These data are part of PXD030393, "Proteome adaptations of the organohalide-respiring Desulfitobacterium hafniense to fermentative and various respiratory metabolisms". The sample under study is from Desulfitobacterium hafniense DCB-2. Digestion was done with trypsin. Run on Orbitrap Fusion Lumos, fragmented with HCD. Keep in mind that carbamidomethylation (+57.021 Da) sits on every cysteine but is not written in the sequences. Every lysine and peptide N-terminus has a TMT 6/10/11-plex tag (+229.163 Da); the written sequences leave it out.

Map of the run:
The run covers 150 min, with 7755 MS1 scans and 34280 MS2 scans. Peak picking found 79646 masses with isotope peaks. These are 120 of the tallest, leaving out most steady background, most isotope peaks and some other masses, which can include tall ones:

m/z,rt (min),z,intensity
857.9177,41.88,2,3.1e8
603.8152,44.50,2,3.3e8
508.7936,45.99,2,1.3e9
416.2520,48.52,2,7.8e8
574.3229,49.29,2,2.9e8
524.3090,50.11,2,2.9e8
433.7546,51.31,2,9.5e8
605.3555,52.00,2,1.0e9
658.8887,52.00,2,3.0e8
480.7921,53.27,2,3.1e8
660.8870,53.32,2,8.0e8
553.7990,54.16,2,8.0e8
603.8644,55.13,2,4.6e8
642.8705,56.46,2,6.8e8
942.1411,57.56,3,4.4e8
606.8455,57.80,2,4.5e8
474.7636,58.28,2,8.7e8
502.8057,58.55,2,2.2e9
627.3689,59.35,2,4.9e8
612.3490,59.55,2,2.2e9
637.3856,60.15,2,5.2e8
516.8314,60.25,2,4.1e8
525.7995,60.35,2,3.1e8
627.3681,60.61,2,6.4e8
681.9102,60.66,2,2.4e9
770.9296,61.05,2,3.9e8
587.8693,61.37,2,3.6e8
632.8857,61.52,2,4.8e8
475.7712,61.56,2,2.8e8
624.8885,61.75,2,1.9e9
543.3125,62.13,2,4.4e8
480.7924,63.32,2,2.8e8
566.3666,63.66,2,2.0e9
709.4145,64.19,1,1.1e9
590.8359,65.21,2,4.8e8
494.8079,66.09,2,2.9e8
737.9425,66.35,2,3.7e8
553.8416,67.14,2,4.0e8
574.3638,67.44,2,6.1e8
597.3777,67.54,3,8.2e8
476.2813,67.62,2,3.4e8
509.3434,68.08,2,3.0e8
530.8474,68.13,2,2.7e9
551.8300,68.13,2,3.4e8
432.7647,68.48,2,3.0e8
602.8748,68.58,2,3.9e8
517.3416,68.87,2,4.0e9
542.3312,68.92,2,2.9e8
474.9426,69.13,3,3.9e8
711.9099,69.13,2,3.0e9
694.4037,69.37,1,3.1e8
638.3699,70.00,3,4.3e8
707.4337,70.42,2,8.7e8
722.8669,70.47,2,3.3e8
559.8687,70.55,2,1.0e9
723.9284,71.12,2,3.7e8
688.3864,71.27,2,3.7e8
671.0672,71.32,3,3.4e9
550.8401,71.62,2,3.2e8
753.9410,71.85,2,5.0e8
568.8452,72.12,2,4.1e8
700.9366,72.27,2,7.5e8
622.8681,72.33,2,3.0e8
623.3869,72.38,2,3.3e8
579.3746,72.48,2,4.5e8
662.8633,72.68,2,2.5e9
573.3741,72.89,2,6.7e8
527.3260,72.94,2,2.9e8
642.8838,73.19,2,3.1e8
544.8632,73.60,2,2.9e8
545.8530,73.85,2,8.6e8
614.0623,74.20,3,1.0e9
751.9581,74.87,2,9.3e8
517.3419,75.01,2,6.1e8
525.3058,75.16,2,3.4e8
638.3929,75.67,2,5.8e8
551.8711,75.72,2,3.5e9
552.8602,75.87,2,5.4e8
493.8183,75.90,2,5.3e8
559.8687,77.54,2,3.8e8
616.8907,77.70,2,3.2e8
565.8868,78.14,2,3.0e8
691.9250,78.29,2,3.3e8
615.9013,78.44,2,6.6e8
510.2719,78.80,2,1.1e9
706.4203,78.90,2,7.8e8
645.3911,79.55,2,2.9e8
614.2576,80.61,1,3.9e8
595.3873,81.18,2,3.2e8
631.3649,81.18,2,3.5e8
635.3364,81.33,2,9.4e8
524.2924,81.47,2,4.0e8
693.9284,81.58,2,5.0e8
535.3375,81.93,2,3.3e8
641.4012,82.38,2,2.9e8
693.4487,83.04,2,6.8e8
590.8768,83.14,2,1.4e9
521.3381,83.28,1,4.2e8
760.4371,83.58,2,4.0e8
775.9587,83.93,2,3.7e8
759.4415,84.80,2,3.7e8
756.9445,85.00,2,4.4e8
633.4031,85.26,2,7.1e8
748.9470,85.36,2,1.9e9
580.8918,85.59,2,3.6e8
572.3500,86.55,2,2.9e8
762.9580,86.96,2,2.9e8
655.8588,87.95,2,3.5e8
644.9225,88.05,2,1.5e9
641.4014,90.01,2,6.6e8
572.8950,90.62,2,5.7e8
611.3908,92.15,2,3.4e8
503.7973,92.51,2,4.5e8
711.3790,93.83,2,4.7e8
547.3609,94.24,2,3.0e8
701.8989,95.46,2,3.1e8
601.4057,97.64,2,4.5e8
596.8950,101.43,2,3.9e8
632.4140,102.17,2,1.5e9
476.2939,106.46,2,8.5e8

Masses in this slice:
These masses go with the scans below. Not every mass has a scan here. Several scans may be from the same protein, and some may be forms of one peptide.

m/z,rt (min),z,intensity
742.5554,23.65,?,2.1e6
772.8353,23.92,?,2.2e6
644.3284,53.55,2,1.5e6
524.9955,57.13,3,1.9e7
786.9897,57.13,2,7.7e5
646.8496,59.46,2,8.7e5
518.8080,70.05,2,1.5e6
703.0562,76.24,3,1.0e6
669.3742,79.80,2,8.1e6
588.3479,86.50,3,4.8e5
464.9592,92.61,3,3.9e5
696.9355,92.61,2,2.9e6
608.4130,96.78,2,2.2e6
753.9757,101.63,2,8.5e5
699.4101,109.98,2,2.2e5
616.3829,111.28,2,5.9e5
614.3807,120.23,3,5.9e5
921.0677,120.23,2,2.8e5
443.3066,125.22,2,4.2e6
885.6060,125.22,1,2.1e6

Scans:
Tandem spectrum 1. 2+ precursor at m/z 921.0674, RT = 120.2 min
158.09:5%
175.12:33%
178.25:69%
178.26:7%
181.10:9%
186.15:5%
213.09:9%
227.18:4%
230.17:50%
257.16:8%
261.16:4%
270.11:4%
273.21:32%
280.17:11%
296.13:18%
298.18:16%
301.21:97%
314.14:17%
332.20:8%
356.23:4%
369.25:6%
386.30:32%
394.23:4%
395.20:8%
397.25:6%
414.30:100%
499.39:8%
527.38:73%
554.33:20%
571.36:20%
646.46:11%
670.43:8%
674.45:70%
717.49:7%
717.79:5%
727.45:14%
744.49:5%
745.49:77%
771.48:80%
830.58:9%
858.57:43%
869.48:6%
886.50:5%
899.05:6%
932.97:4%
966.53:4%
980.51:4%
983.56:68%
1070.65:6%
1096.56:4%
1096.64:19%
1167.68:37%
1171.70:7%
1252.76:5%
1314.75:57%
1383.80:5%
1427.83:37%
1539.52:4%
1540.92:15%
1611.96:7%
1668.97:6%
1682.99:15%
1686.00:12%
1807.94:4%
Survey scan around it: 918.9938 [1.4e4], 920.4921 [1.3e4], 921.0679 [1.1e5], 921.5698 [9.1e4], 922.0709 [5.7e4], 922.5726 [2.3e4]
Candidate sequences:
1) AIIFALPDTVPTVVR (0.99)
Peak labels: [(158.09, "y1-NH3"), (175.12, "y1"), (213.09, "int PD"), (227.18, "int II"), (230.17, "tag ion"), (257.16, "y2-NH3"), (261.16, "int IF"), (273.21, "a1"), (280.17, "int TVP-H2O"), (296.13, "int PDT-H2O"), (298.18, "int TVP"), (301.21, "b1"), (314.14, "int PDT"), (332.20, "int IFA"), (356.23, "y3-NH3"), (386.30, "a2"), (397.25, "int VPTV"), (414.30, "b2"), (499.39, "a3"), (527.38, "b3"), (554.33, "y5-NH3"), (571.36, "y5"), (646.46, "a4"), (670.43, "y6"), (674.45, "b4"), (717.49, "a5"), (745.49, "b5"), (771.48, "y7"), (830.58, "a6"), (858.57, "b6"), (869.48, "y8-NH3"), (886.50, "y8"), (966.53, "y9-NH3"), (983.56, "y9"), (1070.65, "b8"), (1096.64, "y10"), (1167.68, "y11"), (1171.70, "b9"), (1252.76, "b10-H2O"), (1314.75, "y12"), (1427.83, "y13"), (1540.92, "y14")]

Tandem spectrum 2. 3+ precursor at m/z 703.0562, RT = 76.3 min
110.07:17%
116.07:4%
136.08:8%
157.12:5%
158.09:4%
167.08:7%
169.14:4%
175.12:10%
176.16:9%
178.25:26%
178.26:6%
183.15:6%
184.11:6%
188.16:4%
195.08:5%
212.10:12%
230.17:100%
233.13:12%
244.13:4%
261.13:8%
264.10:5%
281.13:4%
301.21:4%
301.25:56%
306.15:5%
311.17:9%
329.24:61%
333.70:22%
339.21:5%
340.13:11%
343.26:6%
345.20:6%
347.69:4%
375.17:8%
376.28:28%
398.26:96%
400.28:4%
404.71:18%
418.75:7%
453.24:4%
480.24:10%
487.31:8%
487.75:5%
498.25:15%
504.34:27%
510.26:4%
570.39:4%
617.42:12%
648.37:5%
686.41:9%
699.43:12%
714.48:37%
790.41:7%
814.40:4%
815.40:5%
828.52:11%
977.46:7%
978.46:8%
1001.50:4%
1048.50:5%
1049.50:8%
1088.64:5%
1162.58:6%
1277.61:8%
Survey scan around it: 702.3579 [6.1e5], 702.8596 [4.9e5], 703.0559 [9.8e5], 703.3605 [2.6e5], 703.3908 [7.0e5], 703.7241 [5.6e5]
Candidate sequences:
1) DH(ox)PVNPNPYNPLQK (0.75)
2) other (0.25)
Peak labels: [(110.07, "immonium H"), (136.08, "immonium Y"), (230.17, "tag ion"), (311.17, "int PVN"), (339.21, "int PLQ"), (345.20, "b1"), (347.69, "b4++"), (375.17, "int NPY"), (376.28, "y1"), (404.71, "b5++"), (453.24, "b6++"), (480.24, "b2-H2O"), (487.31, "y2-NH3"), (498.25, "b2"), (504.34, "y2"), (510.26, "b7++"), (617.42, "y3"), (714.48, "y4"), (790.41, "b5-H2O"), (828.52, "y5"), (1001.50, "b7-H2O"), (1088.64, "y7")]

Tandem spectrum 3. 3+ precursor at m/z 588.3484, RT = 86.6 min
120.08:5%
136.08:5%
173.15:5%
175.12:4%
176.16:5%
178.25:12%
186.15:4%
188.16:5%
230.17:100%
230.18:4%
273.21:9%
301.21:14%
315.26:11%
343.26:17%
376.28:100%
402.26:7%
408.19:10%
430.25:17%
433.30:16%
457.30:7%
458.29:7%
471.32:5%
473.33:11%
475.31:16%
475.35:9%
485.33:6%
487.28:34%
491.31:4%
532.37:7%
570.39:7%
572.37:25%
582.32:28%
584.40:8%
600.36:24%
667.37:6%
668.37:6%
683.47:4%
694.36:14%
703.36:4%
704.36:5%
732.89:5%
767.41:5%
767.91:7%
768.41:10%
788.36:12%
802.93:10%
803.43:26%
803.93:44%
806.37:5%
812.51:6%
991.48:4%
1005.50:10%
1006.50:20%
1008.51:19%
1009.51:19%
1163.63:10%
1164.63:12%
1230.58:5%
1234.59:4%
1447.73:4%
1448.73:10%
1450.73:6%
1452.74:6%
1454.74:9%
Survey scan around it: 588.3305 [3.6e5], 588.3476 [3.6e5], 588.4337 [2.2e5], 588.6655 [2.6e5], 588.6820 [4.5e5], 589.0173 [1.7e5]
Candidate sequences:
1) ALAVVEVNASM(ox)GK (0.99)
Peak labels: [(230.17, "tag ion"), (273.21, "a1"), (301.21, "b1"), (376.28, "y1"), (433.30, "y2"), (485.33, "b3"), (584.40, "b4"), (667.37, "y4"), (683.47, "b5"), (812.51, "b6")]

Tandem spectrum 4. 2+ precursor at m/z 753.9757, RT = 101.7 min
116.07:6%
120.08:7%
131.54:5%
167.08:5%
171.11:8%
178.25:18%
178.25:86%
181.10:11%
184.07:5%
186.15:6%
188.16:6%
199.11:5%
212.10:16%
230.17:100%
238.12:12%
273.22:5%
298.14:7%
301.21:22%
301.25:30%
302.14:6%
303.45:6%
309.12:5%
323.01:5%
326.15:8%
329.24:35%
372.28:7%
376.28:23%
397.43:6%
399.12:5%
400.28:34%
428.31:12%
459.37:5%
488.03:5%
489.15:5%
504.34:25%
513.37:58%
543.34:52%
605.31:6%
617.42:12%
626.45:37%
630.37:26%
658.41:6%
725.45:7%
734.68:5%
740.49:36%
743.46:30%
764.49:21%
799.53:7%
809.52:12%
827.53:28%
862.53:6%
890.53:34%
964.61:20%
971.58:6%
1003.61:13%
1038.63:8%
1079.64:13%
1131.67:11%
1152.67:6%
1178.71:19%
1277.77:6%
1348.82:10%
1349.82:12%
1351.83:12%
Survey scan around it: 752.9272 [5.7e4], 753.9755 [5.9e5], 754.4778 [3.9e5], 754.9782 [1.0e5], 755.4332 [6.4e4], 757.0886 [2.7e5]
Candidate sequences:
1) VVDSLFIQK (0.99)
Peak labels: [(120.08, "immonium F"), (230.17, "tag ion"), (301.25, "a1"), (302.14, "int VDS"), (329.24, "b1"), (376.28, "y1"), (428.31, "b2"), (504.34, "y2"), (543.34, "b3"), (617.42, "y3"), (630.37, "b4"), (725.45, "b5-H2O"), (743.46, "b5"), (764.49, "y4"), (862.53, "a6"), (890.53, "b6"), (964.61, "y6"), (1003.61, "b7"), (1079.64, "y7"), (1131.67, "b8"), (1178.71, "y8")]

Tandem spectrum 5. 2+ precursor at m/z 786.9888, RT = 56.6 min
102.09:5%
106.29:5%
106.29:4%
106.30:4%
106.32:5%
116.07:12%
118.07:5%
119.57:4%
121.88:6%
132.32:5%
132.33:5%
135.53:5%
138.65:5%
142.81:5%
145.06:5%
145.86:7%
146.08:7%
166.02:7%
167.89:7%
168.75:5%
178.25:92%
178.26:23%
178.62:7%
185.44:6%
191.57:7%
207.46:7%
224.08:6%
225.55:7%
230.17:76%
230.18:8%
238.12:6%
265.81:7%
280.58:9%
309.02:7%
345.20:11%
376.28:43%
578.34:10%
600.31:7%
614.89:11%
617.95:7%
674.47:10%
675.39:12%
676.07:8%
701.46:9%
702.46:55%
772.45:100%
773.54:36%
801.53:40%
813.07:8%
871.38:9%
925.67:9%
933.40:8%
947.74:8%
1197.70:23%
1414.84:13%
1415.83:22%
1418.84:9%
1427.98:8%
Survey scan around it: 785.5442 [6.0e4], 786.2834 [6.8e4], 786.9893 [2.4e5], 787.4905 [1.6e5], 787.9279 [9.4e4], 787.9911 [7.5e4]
Candidate sequences:
1) DKVPPSDK (0.98)
Peak labels: [(230.17, "tag ion"), (345.20, "b1"), (376.28, "y1"), (578.34, "y3"), (614.89, "y7++"), (674.47, "a2"), (675.39, "y4"), (702.46, "b2"), (772.45, "y5"), (773.54, "a3"), (801.53, "b3"), (1197.70, "b7")]

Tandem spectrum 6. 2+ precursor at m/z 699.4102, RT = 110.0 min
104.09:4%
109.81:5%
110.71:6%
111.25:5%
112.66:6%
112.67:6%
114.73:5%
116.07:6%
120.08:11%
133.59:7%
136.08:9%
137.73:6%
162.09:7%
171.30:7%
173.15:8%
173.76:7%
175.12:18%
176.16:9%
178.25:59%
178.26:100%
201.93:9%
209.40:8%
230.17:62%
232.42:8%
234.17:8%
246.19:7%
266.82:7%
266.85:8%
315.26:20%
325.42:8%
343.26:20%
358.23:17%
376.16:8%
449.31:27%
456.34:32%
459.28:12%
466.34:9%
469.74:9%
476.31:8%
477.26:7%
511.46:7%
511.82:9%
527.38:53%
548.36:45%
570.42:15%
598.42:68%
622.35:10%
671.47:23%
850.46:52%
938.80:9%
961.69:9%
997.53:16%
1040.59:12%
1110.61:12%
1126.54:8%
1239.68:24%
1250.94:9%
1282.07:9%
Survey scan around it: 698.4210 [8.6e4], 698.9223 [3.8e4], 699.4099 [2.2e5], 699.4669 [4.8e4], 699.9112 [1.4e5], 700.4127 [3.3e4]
Candidate sequences:
1) QTYLDFLIR (0.85)
2) other (0.15)
Peak labels: [(120.08, "immonium F"), (136.08, "immonium Y"), (175.12, "y1"), (230.17, "tag ion"), (358.23, "b1"), (459.28, "b2"), (548.36, "y4"), (622.35, "b3"), (850.46, "b5"), (997.53, "b6"), (1040.59, "y8"), (1110.61, "b7")]

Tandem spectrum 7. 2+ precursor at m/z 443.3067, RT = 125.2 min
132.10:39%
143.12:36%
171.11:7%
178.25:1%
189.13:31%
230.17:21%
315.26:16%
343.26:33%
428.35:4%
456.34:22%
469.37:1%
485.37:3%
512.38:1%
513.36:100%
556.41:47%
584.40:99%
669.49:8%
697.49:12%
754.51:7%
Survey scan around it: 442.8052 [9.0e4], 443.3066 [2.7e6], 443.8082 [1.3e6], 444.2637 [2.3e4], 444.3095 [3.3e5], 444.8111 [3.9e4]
Candidate sequences:
1) LLGALGL (0.99)
Peak labels: [(132.10, "y1"), (171.11, "y2-H2O"), (189.13, "y2"), (230.17, "tag ion"), (315.26, "a1"), (343.26, "b1"), (428.35, "a2"), (456.34, "b2"), (485.37, "a3"), (513.36, "b3"), (556.41, "a4"), (584.40, "b4"), (669.49, "a5"), (697.49, "b5"), (754.51, "b6")]

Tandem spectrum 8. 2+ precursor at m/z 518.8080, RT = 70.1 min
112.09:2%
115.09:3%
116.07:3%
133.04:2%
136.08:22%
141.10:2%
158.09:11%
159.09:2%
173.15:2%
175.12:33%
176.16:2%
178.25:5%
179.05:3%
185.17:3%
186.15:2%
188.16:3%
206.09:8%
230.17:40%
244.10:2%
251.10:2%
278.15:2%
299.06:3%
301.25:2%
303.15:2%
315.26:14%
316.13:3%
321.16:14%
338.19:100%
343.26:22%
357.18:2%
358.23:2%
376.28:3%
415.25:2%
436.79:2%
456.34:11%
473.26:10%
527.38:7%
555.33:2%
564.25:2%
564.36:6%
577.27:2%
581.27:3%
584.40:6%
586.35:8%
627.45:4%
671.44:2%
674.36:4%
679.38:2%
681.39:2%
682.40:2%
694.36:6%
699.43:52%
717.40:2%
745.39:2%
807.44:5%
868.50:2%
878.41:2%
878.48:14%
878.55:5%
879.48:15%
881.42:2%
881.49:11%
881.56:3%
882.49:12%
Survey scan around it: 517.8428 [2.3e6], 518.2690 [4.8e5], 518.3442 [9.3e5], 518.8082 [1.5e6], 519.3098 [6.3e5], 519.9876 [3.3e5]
Candidate sequences:
1) IIAGDYR (0.99)
Peak labels: [(112.09, "immonium R-NH3"), (136.08, "immonium Y"), (158.09, "y1-NH3"), (175.12, "y1"), (230.17, "tag ion"), (244.10, "int AGD"), (315.26, "a1"), (321.16, "y2-NH3"), (338.19, "y2"), (343.26, "b1"), (357.18, "int IAGD"), (456.34, "b2"), (527.38, "b3"), (564.25, "y5-NH3"), (581.27, "y5"), (584.40, "b4"), (671.44, "a5"), (694.36, "y6"), (699.43, "b5")]

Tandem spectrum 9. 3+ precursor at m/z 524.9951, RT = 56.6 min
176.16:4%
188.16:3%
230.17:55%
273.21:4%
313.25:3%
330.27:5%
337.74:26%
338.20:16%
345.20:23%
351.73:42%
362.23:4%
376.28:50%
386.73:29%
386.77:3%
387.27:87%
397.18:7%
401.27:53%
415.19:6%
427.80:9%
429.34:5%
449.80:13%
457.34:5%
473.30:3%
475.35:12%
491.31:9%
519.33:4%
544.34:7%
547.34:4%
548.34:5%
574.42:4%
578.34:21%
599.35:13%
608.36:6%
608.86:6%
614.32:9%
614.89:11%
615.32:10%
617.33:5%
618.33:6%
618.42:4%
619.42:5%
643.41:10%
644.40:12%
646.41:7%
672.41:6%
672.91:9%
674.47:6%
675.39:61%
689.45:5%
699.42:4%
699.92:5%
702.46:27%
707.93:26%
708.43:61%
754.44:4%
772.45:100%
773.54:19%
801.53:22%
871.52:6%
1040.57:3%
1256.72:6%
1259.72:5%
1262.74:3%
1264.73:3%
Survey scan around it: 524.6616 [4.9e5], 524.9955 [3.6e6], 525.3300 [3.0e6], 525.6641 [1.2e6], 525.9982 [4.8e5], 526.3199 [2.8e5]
The same neutral mass as scan 5, at another charge and at about the same time. Shared peaks include that scan's b1, b2, b3, y1, y3, y4, y5 and y7++.
Candidate sequences:
1) DKVPPSDK (0.99)
Peak labels: [(230.17, "tag ion"), (338.20, "y4++"), (345.20, "b1"), (351.73, "b2++"), (376.28, "y1"), (386.73, "y5++"), (397.18, "int PPSD"), (401.27, "b3++"), (429.34, "int KV-CO"), (449.80, "b4++"), (457.34, "int KV"), (473.30, "y2-H2O"), (491.31, "y2"), (578.34, "y3"), (599.35, "b7++"), (614.89, "y7++"), (674.47, "a2"), (675.39, "y4"), (702.46, "b2"), (754.44, "y5-H2O"), (772.45, "y5"), (773.54, "a3"), (801.53, "b3"), (871.52, "y6")]

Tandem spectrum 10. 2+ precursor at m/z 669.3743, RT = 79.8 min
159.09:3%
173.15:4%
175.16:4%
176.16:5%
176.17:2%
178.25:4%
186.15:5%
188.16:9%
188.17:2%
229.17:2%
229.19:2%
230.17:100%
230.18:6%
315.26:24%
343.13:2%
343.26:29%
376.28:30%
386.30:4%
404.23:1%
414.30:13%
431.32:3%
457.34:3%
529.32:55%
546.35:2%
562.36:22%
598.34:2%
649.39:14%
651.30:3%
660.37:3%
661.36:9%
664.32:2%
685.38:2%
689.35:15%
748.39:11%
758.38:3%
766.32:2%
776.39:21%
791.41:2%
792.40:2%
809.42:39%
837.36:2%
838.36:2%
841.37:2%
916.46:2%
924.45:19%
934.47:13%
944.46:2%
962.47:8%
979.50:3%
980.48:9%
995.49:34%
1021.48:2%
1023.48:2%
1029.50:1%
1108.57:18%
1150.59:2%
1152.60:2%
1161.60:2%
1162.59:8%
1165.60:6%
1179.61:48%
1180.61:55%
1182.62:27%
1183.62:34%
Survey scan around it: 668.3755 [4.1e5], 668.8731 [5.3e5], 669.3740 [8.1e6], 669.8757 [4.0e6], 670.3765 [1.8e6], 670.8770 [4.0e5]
Candidate sequences:
1) LADCSWK (0.99)
Peak labels: [(159.09, "immonium W"), (230.17, "tag ion"), (315.26, "a1"), (343.26, "b1"), (376.28, "y1"), (386.30, "a2"), (414.30, "b2"), (529.32, "b3"), (562.36, "y2"), (649.39, "y3"), (660.37, "precursor-H2O++"), (661.36, "a4"), (689.35, "b4"), (748.39, "a5"), (758.38, "b5-H2O"), (776.39, "b5"), (791.41, "y4-H2O"), (792.40, "y4-NH3"), (809.42, "y4"), (924.45, "y5"), (934.47, "a6"), (944.46, "b6-H2O"), (962.47, "b6"), (995.49, "y6")]

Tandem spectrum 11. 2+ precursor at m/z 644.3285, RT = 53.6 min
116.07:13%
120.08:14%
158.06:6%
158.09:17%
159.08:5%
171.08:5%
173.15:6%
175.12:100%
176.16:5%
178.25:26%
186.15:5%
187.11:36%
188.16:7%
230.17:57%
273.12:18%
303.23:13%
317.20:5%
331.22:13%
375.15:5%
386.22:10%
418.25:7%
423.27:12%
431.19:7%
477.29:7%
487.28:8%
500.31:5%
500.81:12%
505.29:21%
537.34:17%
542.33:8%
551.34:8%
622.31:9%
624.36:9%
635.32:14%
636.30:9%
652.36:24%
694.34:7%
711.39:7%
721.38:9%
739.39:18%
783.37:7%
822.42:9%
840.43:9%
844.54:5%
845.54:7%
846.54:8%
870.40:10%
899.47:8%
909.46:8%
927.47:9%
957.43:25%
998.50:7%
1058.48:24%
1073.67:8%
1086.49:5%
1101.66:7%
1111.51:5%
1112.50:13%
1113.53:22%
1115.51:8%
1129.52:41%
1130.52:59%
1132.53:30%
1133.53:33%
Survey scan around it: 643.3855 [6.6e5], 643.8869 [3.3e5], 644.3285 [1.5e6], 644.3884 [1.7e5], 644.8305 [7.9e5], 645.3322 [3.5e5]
Candidate sequences:
1) TSSFSTSADR (0.99)
Peak labels: [(120.08, "immonium F"), (158.09, "y1-NH3"), (159.08, "int SA"), (175.12, "y1"), (230.17, "tag ion"), (273.12, "y2-NH3"), (303.23, "a1"), (331.22, "b1"), (375.15, "int TSAD"), (418.25, "b2"), (431.19, "y4-NH3"), (477.29, "a3"), (487.28, "b3-H2O"), (505.29, "b3"), (624.36, "a4"), (635.32, "precursor-H2O++"), (636.30, "y6"), (652.36, "b4"), (711.39, "a5"), (721.38, "b5-H2O"), (739.39, "b5"), (783.37, "y7"), (822.42, "b6-H2O"), (840.43, "b6"), (870.40, "y8"), (899.47, "a7"), (909.46, "b7-H2O"), (927.47, "b7"), (957.43, "y9"), (998.50, "b8"), (1113.53, "b9")]

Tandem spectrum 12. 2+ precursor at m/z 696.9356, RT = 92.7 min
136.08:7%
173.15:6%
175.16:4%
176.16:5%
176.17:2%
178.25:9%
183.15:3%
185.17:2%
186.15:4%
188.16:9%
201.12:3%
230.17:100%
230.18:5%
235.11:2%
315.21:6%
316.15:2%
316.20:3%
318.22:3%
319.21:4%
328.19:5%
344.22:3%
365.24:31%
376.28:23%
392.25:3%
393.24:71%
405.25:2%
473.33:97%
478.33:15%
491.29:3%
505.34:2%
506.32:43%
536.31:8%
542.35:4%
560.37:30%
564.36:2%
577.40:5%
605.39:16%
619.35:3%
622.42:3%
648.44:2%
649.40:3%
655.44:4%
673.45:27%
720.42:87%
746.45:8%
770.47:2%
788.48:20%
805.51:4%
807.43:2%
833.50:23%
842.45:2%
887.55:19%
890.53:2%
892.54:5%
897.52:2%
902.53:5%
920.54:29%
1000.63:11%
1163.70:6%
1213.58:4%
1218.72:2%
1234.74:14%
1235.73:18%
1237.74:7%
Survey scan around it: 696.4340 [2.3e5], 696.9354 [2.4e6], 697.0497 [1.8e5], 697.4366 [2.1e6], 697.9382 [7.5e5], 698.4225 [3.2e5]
Candidate sequences:
1) YIVDLSPK (0.99)
Peak labels: [(136.08, "immonium Y"), (201.12, "int LS"), (230.17, "tag ion"), (316.15, "int DLS"), (328.19, "int IVD"), (365.24, "a1"), (376.28, "y1"), (393.24, "b1"), (473.33, "y2"), (478.33, "a2"), (506.32, "b2"), (542.35, "y3-H2O"), (560.37, "y3"), (577.40, "a3"), (605.39, "b3"), (655.44, "y4-H2O"), (673.45, "y4"), (720.42, "b4"), (770.47, "y5-H2O"), (788.48, "y5"), (805.51, "a5"), (833.50, "b5"), (887.55, "y6"), (892.54, "a6"), (902.53, "b6-H2O"), (920.54, "b6"), (1000.63, "y7")]

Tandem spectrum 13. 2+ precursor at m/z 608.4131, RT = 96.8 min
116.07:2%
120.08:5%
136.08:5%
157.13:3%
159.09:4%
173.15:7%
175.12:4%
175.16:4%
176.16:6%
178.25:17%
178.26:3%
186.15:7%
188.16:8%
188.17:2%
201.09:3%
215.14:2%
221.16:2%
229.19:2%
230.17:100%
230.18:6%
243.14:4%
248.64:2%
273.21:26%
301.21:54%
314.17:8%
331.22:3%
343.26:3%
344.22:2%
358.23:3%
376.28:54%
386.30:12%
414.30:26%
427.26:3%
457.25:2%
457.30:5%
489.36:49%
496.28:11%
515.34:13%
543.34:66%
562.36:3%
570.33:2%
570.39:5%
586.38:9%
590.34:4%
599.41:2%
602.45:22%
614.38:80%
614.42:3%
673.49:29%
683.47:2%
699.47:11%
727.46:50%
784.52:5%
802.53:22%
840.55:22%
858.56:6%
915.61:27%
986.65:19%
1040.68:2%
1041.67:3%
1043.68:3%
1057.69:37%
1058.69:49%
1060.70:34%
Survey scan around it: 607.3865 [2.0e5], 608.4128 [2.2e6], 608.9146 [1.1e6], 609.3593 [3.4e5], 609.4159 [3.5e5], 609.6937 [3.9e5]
Candidate sequences:
1) ALEALLK (0.60)
2) ALEAILK (0.35)
Peak labels, assuming the first: [(201.09, "int EA"), (215.14, "int LE-CO"), (230.17, "tag ion"), (243.14, "int LE"), (273.21, "a1"), (301.21, "b1"), (314.17, "int LEA"), (376.28, "y1"), (386.30, "a2"), (414.30, "b2"), (427.26, "int LEAL"), (489.36, "y2"), (515.34, "a3"), (543.34, "b3"), (586.38, "a4"), (599.41, "precursor-H2O++"), (602.45, "y3"), (614.38, "b4"), (673.49, "y4"), (699.47, "a5"), (727.46, "b5"), (784.52, "y5-H2O"), (802.53, "y5"), (840.55, "b6"), (915.61, "y6")]

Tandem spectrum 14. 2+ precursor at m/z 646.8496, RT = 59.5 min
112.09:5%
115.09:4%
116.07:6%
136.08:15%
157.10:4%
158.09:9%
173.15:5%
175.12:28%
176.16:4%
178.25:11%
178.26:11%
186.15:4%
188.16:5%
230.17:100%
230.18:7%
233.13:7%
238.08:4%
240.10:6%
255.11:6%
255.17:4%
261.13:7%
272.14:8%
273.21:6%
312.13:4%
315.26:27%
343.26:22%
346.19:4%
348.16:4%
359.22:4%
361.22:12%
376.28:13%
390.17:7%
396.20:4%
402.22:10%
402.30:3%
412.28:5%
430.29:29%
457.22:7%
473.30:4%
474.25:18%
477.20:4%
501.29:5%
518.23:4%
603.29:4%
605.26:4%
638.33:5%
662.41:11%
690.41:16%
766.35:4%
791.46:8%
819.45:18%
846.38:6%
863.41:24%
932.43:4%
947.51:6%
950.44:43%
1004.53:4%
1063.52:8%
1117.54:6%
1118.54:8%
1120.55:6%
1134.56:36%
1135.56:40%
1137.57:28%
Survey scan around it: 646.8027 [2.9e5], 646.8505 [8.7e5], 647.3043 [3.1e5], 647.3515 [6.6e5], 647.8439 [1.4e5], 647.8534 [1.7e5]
Candidate sequences:
1) ISPYEQGNR (0.99)
Peak labels: [(112.09, "immonium R-NH3"), (136.08, "immonium Y"), (158.09, "y1-NH3"), (175.12, "y1"), (230.17, "tag ion"), (233.13, "int PY-CO"), (261.13, "int PY"), (272.14, "y2-NH3"), (315.26, "a1"), (343.26, "b1"), (346.19, "y3"), (348.16, "int SPY"), (390.17, "int PYE"), (402.30, "a2"), (412.28, "b2-H2O"), (430.29, "b2"), (457.22, "y4-NH3"), (474.25, "y4"), (477.20, "int SPYE"), (518.23, "int PYEQ"), (603.29, "y5"), (638.33, "precursor-NH3++"), (662.41, "a4"), (690.41, "b4"), (766.35, "y6"), (791.46, "a5"), (819.45, "b5"), (846.38, "y7-NH3"), (863.41, "y7"), (932.43, "y8-H2O"), (947.51, "b6"), (950.44, "y8"), (1004.53, "b7")]

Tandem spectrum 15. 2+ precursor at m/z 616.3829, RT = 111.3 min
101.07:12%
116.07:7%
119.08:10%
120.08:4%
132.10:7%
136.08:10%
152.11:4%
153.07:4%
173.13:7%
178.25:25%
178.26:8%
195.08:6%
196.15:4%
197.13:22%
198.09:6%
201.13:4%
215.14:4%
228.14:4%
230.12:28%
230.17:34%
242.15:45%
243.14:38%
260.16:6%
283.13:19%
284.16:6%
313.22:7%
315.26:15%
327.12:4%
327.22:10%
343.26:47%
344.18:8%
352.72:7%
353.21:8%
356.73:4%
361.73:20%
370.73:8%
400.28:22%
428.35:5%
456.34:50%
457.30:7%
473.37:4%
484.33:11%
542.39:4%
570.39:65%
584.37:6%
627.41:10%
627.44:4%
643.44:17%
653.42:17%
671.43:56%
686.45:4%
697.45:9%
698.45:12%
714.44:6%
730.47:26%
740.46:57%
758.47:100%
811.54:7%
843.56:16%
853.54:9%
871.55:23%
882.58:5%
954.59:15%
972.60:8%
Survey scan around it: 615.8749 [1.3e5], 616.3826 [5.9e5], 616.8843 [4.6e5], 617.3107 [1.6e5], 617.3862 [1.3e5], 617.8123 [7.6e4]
Candidate sequences:
1) LINTSLTQL (0.99)
Peak labels: [(101.07, "immonium Q"), (132.10, "y1"), (173.13, "int SL-CO"), (197.13, "int LT-H2O"), (201.13, "int SL"), (215.14, "int LT"), (228.14, "int IN"), (230.12, "int TQ"), (230.17, "tag ion"), (242.15, "y2-H2O"), (243.14, "y2-NH3"), (260.16, "y2"), (315.26, "a1"), (343.26, "b1"), (344.18, "y3-NH3"), (428.35, "a2"), (456.34, "b2"), (542.39, "a3"), (570.39, "b3"), (643.44, "a4"), (653.42, "b4-H2O"), (671.43, "b4"), (730.47, "a5"), (740.46, "b5-H2O"), (758.47, "b5"), (843.56, "a6"), (853.54, "b6-H2O"), (871.55, "b6"), (954.59, "b7-H2O"), (972.60, "b7")]

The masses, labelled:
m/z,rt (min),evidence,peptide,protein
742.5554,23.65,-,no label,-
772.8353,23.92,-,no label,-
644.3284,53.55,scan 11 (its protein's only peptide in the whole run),TSSFSTSADR,Beta-galactosidase/beta-glucuronidase-like protein (B8FT70) (rests on one peptide)
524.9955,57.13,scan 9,DKVPPSDK,"Ni/Fe-hydrogenase, b-type cytochrome subunit (B8FWF5)"
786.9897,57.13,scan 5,DKVPPSDK,"Ni/Fe-hydrogenase, b-type cytochrome subunit (B8FWF5)"
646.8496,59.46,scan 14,ISPYEQGNR,smpB
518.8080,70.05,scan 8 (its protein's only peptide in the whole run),IIAGDYR,Methyltransferase (B8FRT6) (rests on one peptide)
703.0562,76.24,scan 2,DH(ox)PVNPNPYNPLQK (uncertain),"Ni/Fe-hydrogenase, b-type cytochrome subunit (B8FWF5), if the peptide is right"
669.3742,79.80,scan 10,LADCSWK,gyrB
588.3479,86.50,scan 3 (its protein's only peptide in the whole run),ALAVVEVNASM(ox)GK,L-serine dehydratase (B8FS63) (rests on one peptide)
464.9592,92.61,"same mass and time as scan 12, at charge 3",YIVDLSPK,Nicotinate phosphoribosyltransferase (B8FWX4)
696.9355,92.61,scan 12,YIVDLSPK,Nicotinate phosphoribosyltransferase (B8FWX4)
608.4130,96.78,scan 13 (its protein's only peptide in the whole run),ALEALLK (I or L uncertain),DUF438 domain-containing protein (B8FW83) (rests on one peptide)
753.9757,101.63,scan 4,VVDSLFIQK,ATPase (B8FZ11)
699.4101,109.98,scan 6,QTYLDFLIR,ATPase (B8FZ11)
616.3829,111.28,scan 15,LINTSLTQL,Trk system potassium uptake protein TrkA (B8FYK7)
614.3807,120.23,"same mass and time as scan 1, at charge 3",AIIFALPDTVPTVVR,Trk system potassium uptake protein TrkA (B8FYK7)
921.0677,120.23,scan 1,AIIFALPDTVPTVVR,Trk system potassium uptake protein TrkA (B8FYK7)
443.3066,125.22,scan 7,LLGALGL,"CheC, inhibitor of MCP methylation (B8FTP7)"
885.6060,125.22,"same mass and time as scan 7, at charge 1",LLGALGL,"CheC, inhibitor of MCP methylation (B8FTP7)"

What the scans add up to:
- Scans 1 and 15: 2 peptides of Trk system potassium uptake protein TrkA (Dhaf_2907, B8FYK7). These scans cover residues 164-172 and 427-441 of its 450 residues.
- Scans 4 and 6: 2 peptides of ATPase (Dhaf_4768, B8FZ11). These scans cover residues 7-15 and 103-111 of its 418 residues.